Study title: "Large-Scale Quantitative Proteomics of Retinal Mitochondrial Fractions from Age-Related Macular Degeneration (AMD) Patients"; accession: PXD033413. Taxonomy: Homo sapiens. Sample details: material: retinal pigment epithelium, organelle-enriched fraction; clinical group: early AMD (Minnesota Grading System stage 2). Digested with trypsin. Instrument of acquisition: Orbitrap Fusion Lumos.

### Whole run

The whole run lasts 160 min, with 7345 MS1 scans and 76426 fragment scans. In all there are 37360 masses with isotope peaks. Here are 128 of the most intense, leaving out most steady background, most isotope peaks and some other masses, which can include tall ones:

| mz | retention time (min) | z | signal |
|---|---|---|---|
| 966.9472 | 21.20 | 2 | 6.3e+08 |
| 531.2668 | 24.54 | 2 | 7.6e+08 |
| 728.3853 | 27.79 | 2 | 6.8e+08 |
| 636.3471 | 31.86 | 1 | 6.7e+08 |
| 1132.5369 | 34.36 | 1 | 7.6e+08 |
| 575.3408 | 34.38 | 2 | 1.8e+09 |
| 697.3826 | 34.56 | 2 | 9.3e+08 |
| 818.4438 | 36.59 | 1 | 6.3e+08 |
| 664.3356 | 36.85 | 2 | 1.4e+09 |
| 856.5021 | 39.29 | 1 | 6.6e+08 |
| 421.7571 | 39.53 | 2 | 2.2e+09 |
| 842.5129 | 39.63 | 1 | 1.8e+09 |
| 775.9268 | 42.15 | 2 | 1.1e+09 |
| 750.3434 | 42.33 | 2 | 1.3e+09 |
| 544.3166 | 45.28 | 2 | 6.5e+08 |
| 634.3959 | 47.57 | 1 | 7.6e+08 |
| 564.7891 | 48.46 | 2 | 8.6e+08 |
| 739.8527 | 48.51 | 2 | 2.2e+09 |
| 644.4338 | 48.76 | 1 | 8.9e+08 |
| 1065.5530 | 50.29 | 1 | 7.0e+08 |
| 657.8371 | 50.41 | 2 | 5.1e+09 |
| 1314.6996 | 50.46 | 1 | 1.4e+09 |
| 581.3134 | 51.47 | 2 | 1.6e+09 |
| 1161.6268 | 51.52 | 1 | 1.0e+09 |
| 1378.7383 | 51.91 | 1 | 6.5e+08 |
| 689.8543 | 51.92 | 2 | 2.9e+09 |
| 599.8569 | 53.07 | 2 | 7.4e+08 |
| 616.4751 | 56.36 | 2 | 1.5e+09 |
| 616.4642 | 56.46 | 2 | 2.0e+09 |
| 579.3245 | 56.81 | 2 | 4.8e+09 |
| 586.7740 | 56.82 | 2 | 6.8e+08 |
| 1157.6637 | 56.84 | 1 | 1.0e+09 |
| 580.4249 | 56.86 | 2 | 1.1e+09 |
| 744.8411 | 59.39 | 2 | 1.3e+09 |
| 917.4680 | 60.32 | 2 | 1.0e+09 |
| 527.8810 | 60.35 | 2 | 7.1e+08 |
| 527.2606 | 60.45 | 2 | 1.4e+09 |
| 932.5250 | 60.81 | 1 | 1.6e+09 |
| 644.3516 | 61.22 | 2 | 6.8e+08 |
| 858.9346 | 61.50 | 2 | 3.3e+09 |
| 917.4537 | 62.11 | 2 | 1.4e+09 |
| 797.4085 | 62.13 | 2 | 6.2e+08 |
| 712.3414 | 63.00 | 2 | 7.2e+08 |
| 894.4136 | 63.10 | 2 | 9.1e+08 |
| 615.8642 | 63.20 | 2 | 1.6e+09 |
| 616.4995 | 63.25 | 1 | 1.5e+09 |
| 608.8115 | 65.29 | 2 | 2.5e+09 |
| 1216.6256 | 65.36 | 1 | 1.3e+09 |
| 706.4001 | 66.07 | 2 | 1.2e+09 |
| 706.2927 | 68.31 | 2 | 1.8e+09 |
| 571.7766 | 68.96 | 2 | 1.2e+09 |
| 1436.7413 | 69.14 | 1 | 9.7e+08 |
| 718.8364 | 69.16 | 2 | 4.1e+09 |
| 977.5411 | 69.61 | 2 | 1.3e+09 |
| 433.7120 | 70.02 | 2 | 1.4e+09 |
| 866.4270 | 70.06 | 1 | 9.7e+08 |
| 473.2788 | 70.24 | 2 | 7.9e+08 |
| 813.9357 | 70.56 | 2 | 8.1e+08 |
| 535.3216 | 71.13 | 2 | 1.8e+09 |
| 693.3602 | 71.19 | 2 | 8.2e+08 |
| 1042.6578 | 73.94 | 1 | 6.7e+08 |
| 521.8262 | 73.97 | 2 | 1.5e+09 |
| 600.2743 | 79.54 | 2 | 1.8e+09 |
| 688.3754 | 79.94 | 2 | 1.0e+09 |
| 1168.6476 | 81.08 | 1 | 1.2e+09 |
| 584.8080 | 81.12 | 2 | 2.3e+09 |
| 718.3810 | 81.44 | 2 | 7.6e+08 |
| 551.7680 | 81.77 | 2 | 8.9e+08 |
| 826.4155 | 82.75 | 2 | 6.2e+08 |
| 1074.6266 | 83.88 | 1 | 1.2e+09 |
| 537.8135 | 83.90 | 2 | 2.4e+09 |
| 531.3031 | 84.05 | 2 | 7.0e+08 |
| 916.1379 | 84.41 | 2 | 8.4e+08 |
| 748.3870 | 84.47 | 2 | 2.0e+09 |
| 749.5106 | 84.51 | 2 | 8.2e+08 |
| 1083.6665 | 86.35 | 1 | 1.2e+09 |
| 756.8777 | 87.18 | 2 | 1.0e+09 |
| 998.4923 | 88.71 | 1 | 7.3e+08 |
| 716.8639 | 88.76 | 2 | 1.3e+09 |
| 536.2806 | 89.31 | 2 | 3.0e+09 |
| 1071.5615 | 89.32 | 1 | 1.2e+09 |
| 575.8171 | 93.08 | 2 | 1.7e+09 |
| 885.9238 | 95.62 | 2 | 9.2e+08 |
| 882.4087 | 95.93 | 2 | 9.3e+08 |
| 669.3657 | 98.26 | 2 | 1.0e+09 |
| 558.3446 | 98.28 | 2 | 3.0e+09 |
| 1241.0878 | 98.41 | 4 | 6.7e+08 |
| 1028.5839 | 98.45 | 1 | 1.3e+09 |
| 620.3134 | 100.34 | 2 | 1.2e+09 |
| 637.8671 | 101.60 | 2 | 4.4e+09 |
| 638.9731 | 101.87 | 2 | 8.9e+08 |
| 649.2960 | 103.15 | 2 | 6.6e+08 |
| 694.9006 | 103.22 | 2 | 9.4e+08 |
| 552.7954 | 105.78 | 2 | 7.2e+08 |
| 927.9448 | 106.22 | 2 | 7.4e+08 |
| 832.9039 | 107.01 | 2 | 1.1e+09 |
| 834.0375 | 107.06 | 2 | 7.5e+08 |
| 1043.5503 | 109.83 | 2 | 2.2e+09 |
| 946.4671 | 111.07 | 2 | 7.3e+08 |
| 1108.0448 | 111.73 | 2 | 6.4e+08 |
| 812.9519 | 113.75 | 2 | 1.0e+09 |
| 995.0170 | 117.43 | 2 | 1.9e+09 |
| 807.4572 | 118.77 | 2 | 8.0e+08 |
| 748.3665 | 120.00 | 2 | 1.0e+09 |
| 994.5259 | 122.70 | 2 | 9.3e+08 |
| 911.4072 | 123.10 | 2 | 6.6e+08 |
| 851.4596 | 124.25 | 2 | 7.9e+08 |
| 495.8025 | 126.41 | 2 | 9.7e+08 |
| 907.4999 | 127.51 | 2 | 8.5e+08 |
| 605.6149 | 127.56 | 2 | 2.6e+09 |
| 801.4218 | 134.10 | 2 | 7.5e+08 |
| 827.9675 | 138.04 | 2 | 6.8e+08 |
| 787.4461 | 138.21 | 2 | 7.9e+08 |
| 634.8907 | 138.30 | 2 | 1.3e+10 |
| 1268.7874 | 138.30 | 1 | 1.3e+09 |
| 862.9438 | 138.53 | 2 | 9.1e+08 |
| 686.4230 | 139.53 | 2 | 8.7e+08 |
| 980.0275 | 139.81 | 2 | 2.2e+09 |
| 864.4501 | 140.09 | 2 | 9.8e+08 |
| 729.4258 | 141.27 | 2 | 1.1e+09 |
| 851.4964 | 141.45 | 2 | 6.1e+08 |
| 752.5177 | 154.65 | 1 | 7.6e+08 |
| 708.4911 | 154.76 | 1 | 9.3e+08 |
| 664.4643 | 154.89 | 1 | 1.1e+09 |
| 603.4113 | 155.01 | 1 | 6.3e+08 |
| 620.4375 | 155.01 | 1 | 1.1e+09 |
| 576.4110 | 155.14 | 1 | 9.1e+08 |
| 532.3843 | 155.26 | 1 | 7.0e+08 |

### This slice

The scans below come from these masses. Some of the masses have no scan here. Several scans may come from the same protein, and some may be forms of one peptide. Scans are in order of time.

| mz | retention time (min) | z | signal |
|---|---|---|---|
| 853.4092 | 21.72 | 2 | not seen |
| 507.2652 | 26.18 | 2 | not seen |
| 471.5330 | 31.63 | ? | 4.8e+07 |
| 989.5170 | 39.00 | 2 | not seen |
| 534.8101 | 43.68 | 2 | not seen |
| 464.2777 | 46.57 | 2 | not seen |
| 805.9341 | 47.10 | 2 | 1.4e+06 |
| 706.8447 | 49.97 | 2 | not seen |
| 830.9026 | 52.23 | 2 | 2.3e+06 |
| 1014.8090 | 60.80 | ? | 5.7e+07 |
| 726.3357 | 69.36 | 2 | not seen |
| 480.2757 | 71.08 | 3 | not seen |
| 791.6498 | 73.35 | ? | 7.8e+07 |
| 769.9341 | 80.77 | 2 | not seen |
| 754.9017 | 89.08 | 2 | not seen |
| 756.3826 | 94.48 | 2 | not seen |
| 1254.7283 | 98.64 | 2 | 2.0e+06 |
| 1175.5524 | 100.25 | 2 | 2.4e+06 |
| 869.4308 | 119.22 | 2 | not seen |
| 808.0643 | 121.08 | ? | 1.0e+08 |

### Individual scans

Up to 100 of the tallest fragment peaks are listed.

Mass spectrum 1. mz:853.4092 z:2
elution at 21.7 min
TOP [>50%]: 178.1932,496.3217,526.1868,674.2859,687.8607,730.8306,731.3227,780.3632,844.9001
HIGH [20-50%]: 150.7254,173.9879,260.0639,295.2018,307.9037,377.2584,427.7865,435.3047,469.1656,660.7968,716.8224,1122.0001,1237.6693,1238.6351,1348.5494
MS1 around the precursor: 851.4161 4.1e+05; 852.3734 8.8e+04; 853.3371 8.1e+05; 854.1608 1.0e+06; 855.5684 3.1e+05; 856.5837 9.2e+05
Peptide: DTDHGPQNHHAHLVK, confident, 99%
Peaks accounted for: b4 (469.1656), y4 (496.3217), b5 (526.1868), b12²⁺ (674.2859), y12²⁺ (687.8607), b13²⁺ (730.8306), b14²⁺ (780.3632), parent-NH3²⁺ (844.9001), y11 (1237.6693)

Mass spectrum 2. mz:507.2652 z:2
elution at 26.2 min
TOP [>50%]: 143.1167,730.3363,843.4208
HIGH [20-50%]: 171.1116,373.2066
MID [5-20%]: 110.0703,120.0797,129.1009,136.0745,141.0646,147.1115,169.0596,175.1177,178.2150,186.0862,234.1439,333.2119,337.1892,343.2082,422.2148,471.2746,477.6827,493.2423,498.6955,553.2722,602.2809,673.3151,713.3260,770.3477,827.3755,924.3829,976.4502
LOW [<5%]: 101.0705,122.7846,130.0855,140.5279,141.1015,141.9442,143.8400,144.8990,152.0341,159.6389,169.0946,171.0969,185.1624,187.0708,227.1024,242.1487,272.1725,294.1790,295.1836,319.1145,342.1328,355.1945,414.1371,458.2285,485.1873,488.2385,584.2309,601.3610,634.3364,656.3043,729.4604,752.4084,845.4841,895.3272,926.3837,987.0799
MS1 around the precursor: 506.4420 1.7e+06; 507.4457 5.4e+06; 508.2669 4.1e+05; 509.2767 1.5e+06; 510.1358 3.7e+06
Peptide: AVLGANDPEK, confident, 99%
Peaks accounted for: y1-H2O (129.1009), y1-NH3 (130.0855), a2 (143.1167), y1 (147.1115), b2 (171.1116), AN internal (186.0862), PE internal (227.1024), LGA internal (242.1487), y3-H2O (355.1945), y3 (373.2066), y8²⁺ (422.2148), y4 (488.2385), y5 (602.2809), y6 (673.3151), y7 (730.3363), y8 (843.4208)

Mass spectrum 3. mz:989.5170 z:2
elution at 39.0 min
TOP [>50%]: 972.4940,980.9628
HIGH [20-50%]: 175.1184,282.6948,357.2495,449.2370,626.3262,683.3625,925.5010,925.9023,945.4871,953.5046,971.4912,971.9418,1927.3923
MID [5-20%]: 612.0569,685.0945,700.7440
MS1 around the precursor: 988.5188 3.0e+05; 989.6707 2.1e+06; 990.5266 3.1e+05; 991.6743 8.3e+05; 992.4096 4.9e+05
Peptide: unassigned

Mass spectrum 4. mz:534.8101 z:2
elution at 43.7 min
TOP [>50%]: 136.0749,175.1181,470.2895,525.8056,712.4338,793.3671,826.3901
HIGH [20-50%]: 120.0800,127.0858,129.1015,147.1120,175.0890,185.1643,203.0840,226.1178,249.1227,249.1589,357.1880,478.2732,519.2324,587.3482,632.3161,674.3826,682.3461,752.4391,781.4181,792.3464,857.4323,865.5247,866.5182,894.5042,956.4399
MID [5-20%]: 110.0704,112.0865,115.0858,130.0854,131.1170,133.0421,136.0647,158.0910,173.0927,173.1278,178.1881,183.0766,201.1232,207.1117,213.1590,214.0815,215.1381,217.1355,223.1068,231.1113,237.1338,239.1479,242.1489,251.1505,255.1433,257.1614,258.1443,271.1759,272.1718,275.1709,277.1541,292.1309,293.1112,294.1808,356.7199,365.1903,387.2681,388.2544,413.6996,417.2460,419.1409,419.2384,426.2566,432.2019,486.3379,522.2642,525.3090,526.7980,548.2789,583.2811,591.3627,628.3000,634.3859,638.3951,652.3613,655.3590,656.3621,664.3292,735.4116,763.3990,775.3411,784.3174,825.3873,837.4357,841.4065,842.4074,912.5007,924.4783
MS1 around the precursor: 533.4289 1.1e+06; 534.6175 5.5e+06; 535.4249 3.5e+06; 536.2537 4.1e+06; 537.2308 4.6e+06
Peptide: EARPEVVLR, confident, 99%
Peaks accounted for: immonium R-NH3 (112.0865), y1-NH3 (158.0910), a2 (173.0927), y1 (175.1181), b2-H2O (183.0766), y2-NH3 (271.1759), y6²⁺ (356.7199), b3 (357.1880), y3 (387.2681), y7-NH3²⁺ (426.2566), y8²⁺ (470.2895), y4 (486.3379), parent-H2O²⁺ (525.8056), b5 (583.2811), b6 (682.3461), y6 (712.4338), b7-H2O (763.3990), b7 (781.4181), b8 (894.5042)

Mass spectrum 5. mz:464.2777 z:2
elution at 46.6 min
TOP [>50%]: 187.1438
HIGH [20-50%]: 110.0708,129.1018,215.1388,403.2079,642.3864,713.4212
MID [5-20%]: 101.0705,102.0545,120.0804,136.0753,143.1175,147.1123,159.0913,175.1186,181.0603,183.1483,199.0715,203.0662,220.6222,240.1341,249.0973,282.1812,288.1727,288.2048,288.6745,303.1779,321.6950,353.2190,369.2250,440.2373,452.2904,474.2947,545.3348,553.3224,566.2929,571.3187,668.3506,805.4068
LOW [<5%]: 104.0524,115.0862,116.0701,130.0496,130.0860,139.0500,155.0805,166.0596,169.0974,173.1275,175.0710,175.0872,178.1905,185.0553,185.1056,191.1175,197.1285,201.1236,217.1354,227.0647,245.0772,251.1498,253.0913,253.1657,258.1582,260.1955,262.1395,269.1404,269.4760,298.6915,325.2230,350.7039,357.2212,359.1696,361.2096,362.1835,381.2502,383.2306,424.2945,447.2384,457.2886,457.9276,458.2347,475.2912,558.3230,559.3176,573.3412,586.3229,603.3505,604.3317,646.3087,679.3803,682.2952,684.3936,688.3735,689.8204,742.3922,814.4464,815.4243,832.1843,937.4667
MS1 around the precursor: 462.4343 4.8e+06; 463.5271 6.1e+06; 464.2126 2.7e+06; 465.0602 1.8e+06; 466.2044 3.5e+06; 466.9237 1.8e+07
Peptide: TIAPALVS[Formyl]K, fairly confident, 90%
Peaks accounted for: y1-H2O (129.1018), y1-NH3 (130.0860), y1 (147.1123), a2 (187.1438), b2-H2O (197.1285), b2 (215.1388), APA internal (240.1341), y2 (262.1395), IAP internal (282.1812), y6²⁺ (321.6950), IAPA internal (353.2190), y3 (361.2096), PALV internal (381.2502), b4 (383.2306), y4 (474.2947), y5 (545.3348), y6 (642.3864), y7 (713.4212)

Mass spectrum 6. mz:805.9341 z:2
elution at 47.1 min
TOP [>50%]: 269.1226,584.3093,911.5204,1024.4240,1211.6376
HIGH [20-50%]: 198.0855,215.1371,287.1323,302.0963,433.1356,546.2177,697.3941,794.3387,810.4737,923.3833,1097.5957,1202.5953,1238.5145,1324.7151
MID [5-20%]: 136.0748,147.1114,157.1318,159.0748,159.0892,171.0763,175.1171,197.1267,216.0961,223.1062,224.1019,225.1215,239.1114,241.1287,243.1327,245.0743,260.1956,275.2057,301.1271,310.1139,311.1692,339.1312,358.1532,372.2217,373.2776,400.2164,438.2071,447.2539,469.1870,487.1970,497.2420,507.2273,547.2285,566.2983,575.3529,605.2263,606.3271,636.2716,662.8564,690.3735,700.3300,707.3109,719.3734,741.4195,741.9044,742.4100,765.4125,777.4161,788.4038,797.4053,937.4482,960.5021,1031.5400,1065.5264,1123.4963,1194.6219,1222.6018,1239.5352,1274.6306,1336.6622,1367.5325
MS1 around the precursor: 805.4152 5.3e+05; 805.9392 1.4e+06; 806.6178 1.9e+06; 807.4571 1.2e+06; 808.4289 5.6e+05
Peptide: GASAINWTLIHGDKK, confident, 99%
Peaks accounted for: y1 (147.1114), AS internal (159.0748), immonium W (159.0892), TL-H2O internal (197.1267), b3-H2O (198.0855), TL internal (215.1371), b3 (216.0961), b4-H2O (269.1226), y2 (275.2057), b4 (287.1323), NW internal (301.1271), HGD internal (310.1139), y3-H2O (372.2217), b5 (400.2164), HGDK internal (438.2071), y4 (447.2539), y5-H2O (566.2983), y5 (584.3093), y10²⁺ (606.3271), y11²⁺ (662.8564), y6 (697.3941), b7 (700.3300), y13²⁺ (741.9044), y13²⁺ M+1 (742.4100), y14²⁺ (777.4161), parent-NH3²⁺ (797.4053), y7 (810.4737), y8 (911.5204), y9 (1097.5957), y10-NH3 (1194.6219), y10 (1211.6376), y11 (1324.7151), b13 (1336.6622)
Another precursor seems to contribute: ELEDVTESAESMNR (2+, m/z 805.35): y1 (175.1171), b2 (243.1327), b4 (487.1970), y4 (507.2273), y5 (636.2716), y6 (707.3109), y7 (794.3387), y8 (923.3833), y9 (1024.4240), y10 (1123.4963), y11 (1238.5145)

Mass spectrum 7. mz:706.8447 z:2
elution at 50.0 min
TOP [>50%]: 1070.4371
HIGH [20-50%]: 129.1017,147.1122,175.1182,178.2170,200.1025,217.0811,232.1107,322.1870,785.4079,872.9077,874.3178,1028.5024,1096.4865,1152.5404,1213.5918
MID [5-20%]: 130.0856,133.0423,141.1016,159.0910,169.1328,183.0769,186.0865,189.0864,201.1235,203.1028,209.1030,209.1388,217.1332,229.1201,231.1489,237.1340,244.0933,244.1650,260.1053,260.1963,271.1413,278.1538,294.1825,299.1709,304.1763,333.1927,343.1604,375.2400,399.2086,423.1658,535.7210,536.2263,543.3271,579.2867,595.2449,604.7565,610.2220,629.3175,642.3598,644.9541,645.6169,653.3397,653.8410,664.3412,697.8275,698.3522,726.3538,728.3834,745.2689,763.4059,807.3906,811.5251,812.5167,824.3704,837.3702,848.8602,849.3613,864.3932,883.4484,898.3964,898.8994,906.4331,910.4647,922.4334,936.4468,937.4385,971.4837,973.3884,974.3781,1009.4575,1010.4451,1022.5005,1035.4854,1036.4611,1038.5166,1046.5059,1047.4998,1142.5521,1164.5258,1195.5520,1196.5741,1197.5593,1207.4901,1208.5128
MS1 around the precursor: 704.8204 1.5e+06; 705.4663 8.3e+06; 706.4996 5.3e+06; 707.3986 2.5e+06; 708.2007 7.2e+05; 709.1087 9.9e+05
Peptide: AQANGWGVMVSHR, confident, 99%
Peaks accounted for: immonium W (159.0910), y1 (175.1182), b2-NH3 (183.0769), b2 (200.1025), b3 (271.1413), y3 (399.2086), y5 (629.3175), y6 (728.3834), y7 (785.4079), b9-NH3 (898.3964), y8 (971.4837), y9 (1028.5024), y10 (1142.5521), y11-NH3 (1196.5741), y11 (1213.5918)

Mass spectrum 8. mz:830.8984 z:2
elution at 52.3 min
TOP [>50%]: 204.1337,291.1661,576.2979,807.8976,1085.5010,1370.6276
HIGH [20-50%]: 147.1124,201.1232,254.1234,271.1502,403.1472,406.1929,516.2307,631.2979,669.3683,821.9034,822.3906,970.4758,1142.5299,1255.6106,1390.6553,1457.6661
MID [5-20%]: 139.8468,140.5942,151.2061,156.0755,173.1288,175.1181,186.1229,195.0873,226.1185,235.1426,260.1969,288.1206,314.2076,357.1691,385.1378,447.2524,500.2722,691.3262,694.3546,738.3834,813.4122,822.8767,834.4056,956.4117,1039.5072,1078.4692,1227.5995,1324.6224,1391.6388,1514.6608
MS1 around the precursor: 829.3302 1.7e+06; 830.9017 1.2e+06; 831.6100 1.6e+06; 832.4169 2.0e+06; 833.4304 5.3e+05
Peptide: NRPTSIS[Formyl]WDGLDSGK, leaning, 80%
Peaks accounted for: y1 (147.1124), SI-CO internal (173.1288), y2-H2O (186.1229), SI internal (201.1232), y2 (204.1337), b2-NH3 (254.1234), b2 (271.1502), y3 (291.1661), y4 (406.1929), y6 (576.2979), b6 (669.3683), y7 (691.3262), parent-H2O²⁺ (821.9034), parent-NH3²⁺ (822.3906), b8 (970.4758), b9 (1085.5010), b10 (1142.5299), b11 (1255.6106), b12 (1370.6276), y13 (1390.6553), b13 (1457.6661)

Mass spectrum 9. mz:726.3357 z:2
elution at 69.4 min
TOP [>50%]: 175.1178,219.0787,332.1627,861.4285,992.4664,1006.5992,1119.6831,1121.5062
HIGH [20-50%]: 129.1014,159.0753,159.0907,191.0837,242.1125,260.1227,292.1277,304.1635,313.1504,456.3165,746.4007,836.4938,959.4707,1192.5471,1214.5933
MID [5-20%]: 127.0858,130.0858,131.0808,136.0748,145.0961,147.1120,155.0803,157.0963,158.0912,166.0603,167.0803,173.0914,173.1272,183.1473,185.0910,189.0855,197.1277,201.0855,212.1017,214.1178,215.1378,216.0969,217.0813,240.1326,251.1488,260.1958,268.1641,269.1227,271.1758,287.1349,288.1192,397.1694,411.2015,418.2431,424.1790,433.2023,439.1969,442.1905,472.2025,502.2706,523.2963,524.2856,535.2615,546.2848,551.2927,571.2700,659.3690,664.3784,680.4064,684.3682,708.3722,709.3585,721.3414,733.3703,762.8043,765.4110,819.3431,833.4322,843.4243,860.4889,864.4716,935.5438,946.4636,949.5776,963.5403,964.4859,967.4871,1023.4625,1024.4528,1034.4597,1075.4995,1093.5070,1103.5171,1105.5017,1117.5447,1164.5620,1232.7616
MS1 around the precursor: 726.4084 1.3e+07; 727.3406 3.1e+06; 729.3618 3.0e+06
Peptide: unknown

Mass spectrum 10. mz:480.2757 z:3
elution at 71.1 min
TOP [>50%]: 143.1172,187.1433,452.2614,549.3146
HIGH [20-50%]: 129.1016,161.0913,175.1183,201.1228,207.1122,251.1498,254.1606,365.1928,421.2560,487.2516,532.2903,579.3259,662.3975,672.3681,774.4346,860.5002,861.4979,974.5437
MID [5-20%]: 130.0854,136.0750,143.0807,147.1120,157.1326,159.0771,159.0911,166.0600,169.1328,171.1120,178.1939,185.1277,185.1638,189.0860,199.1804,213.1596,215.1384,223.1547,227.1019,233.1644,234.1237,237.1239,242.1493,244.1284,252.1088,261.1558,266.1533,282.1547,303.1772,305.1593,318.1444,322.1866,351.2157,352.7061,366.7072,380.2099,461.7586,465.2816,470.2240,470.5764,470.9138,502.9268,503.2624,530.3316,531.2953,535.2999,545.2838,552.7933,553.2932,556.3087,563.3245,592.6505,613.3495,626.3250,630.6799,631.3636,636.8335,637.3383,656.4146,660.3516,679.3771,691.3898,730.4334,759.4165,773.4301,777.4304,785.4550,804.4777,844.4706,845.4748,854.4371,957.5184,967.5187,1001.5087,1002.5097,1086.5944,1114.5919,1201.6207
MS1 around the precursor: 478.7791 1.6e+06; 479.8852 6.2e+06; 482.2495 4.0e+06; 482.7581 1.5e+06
Peptide: GVSRVTLFTHPPK, fairly confident, 85%
Peaks accounted for: a2 (129.1016), y1-NH3 (130.0854), y1 (147.1120), y3²⁺ (171.1120), b3 (244.1284), y8-H2O²⁺ (461.7586), y5 (579.3259), y12²⁺ (691.3898), b8 (860.5002)

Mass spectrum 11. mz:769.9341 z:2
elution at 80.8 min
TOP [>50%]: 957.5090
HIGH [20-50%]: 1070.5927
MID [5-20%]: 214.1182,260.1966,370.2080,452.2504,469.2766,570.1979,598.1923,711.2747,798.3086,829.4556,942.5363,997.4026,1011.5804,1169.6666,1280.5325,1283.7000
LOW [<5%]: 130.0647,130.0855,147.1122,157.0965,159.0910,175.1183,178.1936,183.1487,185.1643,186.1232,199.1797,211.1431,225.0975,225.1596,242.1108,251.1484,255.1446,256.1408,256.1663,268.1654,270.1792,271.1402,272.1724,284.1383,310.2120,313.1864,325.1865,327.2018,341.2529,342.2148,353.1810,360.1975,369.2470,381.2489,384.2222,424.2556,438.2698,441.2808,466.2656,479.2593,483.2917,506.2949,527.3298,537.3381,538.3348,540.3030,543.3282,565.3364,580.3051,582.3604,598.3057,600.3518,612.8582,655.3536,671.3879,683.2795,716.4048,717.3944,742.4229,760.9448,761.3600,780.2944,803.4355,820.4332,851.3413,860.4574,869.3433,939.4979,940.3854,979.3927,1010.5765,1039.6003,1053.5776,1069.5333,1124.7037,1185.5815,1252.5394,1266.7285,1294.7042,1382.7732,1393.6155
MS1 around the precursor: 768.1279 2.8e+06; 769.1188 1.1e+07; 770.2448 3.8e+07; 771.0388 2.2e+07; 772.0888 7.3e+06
Peptide: GVVNVLPGSGSLVGQR, confident, 99%
Peaks accounted for: b2 (157.0965), y1 (175.1183), LP-CO internal (183.1487), VN-CO internal (186.1232), LP internal (211.1431), VN internal (214.1182), PGS internal (242.1108), b3 (256.1663), LPG internal (268.1654), LVG internal (270.1792), VLP internal (310.2120), VVN internal (313.1864), NVL internal (327.2018), a4 (342.2148), b4-NH3 (353.1810), y3 (360.1975), b4 (370.2080), NVLP internal (424.2556), a5 (441.2808), b5-NH3 (452.2504), b5 (469.2766), y10²⁺ (479.2593), b6-NH3 (565.3364), b6 (582.3604), y7 (716.4048), y8 (803.4355), y9 (860.4574), y10-H2O (939.4979), y10 (957.5090), y11 (1070.5927), y12 (1169.6666), y13 (1283.7000), y14 (1382.7732)

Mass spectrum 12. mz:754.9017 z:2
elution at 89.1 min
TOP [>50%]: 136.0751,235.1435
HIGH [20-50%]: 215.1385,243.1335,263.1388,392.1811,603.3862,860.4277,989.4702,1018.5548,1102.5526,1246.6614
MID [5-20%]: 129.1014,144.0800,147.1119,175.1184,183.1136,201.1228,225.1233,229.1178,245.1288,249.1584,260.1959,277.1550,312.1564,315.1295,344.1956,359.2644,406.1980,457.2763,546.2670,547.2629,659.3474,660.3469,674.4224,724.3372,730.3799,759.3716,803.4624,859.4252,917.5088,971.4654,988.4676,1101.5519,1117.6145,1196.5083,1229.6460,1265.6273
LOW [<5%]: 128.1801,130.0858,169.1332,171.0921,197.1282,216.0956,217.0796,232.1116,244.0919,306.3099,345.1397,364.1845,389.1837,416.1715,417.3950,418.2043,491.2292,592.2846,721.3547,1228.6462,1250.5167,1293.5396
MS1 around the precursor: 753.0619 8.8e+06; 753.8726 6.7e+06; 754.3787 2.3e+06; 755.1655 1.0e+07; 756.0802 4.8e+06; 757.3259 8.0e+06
Peptide: YVEVTNEAPFVLK, confident, 99%
Peaks accounted for: y1-H2O (129.1014), y1-NH3 (130.0858), immonium Y (136.0751), y1 (147.1119), VT-H2O internal (183.1136), VT internal (201.1228), TN internal (216.0956), VE internal (229.1178), a2 (235.1435), NE internal (244.0919), b2-H2O (245.1288), y2 (260.1959), b2 (263.1388), NEA internal (315.1295), PFV internal (344.1956), TNE internal (345.1397), y3 (359.2644), a3 (364.1845), b3 (392.1811), PFVL internal (457.2763), y5 (603.3862), y6 (674.4224), y7 (803.4624), y8 (917.5088), y9 (1018.5548), y10 (1117.6145), y11-H2O (1228.6462), y11-NH3 (1229.6460), y11 (1246.6614)

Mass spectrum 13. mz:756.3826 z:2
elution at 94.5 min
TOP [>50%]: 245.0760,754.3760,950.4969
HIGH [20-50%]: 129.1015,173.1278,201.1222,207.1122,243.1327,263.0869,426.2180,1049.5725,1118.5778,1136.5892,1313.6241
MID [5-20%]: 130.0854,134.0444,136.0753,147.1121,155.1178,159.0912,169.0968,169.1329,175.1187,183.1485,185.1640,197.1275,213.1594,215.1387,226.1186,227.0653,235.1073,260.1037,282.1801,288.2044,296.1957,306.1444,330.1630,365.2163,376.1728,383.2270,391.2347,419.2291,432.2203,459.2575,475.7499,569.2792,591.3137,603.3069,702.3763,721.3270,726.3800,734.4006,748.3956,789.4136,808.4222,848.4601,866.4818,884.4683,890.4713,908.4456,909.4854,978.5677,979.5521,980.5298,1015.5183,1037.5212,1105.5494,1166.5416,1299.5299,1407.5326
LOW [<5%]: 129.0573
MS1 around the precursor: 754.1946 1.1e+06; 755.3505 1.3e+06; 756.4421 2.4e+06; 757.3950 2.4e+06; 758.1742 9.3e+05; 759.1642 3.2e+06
Peptide: SFIKDYPVVSIED, confident, 99%
Peaks accounted for: y1 (134.0444), immonium Y (136.0753), PV-CO internal (169.1329), SI-CO internal (173.1278), PV internal (197.1275), SI internal (201.1222), a2 (207.1122), IE-CO internal (215.1387), b2 (235.1073), IE internal (243.1327), y2-H2O (245.0760), y2 (263.0869), PVV internal (296.1957), SIE internal (330.1630), y3 (376.1728), PVVS internal (383.2270), b7²⁺ (426.2180), b4-NH3 (459.2575), b8²⁺ (475.7499), b5 (591.3137), a6 (726.3800), b6 (754.3760), b8 (950.4969), b9 (1049.5725), b10-H2O (1118.5778), b10 (1136.5892)

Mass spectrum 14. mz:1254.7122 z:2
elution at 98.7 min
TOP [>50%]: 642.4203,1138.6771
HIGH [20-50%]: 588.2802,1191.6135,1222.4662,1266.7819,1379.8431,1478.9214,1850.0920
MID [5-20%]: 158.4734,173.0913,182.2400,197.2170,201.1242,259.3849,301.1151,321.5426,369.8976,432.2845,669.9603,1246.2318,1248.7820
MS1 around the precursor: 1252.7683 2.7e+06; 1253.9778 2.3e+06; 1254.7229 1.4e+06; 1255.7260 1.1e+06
Peptide: TAAC[Carbamidomethyl]LAAGNTVVIKPAQVTPLTALK, fairly confident, 90%
Peaks accounted for: b2 (173.0913), TV internal (201.1242), y4 (432.2845), b6 (588.2802), y6 (642.4203), y11 (1138.6771), y12-H2O (1248.7820), y12 (1266.7819), y13 (1379.8431), y14 (1478.9214), y18 (1850.0920)

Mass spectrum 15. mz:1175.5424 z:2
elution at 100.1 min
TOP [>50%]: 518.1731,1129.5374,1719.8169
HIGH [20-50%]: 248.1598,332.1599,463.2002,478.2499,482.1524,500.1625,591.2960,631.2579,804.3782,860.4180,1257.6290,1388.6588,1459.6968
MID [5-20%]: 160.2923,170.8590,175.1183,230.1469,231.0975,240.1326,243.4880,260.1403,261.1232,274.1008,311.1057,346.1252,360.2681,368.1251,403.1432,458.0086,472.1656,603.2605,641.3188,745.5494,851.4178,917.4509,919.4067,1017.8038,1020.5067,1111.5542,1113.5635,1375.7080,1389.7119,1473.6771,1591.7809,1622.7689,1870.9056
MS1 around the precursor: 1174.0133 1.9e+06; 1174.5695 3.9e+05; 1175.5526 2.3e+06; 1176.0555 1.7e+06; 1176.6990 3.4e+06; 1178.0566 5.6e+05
Peptide: N[Deamidated]GTEDLPYAMKPIDYYTETK, fairly confident, 95%
Peaks accounted for: y2-H2O (230.1469), TE internal (231.0975), y2 (248.1598), MK internal (260.1403), PY internal (261.1232), b3 (274.1008), PYA internal (332.1599), TED internal (346.1252), b4 (403.1432), PYAM internal (463.2002), y4 (478.2499), b5-H2O (500.1625), b5 (518.1731), PYAMK internal (591.2960), a6 (603.2605), b6 (631.2579), y5 (641.3188), y6 (804.3782), y14-H2O²⁺ (851.4178), y14²⁺ (860.4180), y7 (919.4067), y9 (1129.5374), y10 (1257.6290), y11 (1388.6588), y12 (1459.6968), y13 (1622.7689), y14 (1719.8169)

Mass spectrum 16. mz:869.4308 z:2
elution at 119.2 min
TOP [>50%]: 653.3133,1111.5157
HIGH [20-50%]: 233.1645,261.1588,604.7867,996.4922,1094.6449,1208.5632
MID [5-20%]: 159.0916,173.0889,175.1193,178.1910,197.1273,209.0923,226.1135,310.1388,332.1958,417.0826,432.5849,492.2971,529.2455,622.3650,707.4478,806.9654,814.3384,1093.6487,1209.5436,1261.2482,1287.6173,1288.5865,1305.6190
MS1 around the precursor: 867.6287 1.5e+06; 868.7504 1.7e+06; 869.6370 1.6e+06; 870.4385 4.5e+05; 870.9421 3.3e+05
Peptide: FLATPPN[Deamidated]GNFADAVFR, confident, 98%
Peaks accounted for: y1 (175.1193), a2 (233.1645), b2 (261.1588), PPN[Deamidated] internal (310.1388), b3 (332.1958), y4 (492.2971), y11²⁺ (604.7867), y12²⁺ (653.3133), y9 (996.4922), y10 (1111.5157), y11 (1208.5632), y12-H2O (1287.6173), y12-NH3 (1288.5865), y12 (1305.6190)

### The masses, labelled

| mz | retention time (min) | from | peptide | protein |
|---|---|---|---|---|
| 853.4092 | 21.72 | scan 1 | DTDHGPQNHHAHLVK | ALDH1L1 |
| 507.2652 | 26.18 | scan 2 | AVLGANDPEK | NSDHL |
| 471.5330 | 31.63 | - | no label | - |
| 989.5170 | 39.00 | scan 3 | no label | - |
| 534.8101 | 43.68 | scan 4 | EARPEVVLR | CDH3 |
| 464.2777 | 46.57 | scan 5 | TIAPALVS[Formyl]K | ENO1 |
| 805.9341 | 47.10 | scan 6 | GASAINWTLIHGDKK | ALDH1L1 |
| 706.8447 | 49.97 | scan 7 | AQANGWGVMVSHR | ENO1 |
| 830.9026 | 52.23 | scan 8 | NRPTSIS[Formyl]WDGLDSGK (uncertain) | PEBP1, if the peptide is right |
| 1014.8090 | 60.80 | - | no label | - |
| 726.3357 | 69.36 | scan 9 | no label | - |
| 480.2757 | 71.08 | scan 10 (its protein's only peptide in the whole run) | GVSRVTLFTHPPK | FAM83F (rests on one peptide) |
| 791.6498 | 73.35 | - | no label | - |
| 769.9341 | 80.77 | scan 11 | GVVNVLPGSGSLVGQR | ALDH1L1 |
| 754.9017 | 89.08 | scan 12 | YVEVTNEAPFVLK | CDH3 |
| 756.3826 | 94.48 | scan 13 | SFIKDYPVVSIED | ENO1 |
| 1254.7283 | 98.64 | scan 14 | TAAC[Carbamidomethyl]LAAGNTVVIKPAQVTPLTALK | ALDH1L1 |
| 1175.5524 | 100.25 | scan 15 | N[Deamidated]GTEDLPYAMKPIDYYTETK | NSDHL |
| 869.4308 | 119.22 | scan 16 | FLATPPN[Deamidated]GNFADAVFR | DNAJC13 |
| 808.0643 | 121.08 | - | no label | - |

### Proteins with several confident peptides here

- Scans 1, 6, 11 and 14: 4 peptides of Cytosolic 10-formyltetrahydrofolate dehydrogenase (ALDH1L1, O75891). These scans cover residues 115-129, 584-608, 621-636 and 743-757 of its 902 residues.
- Scans 2 and 15: 2 peptides of Sterol-4-alpha-carboxylate 3-dehydrogenase, decarboxylating (NSDHL, Q15738). These scans cover residues 157-176 and 182-191 of its 373 residues.
- Scans 4 and 12: 2 peptides of Cadherin-3 (CDH3, P22223). These scans cover residues 407-419 and 723-731 of its 829 residues.
- Scans 5, 7 and 13: 3 peptides of Alpha-enolase (ENO1, P06733). These scans cover residues 72-80, 282-294 and 360-372 of its 434 residues.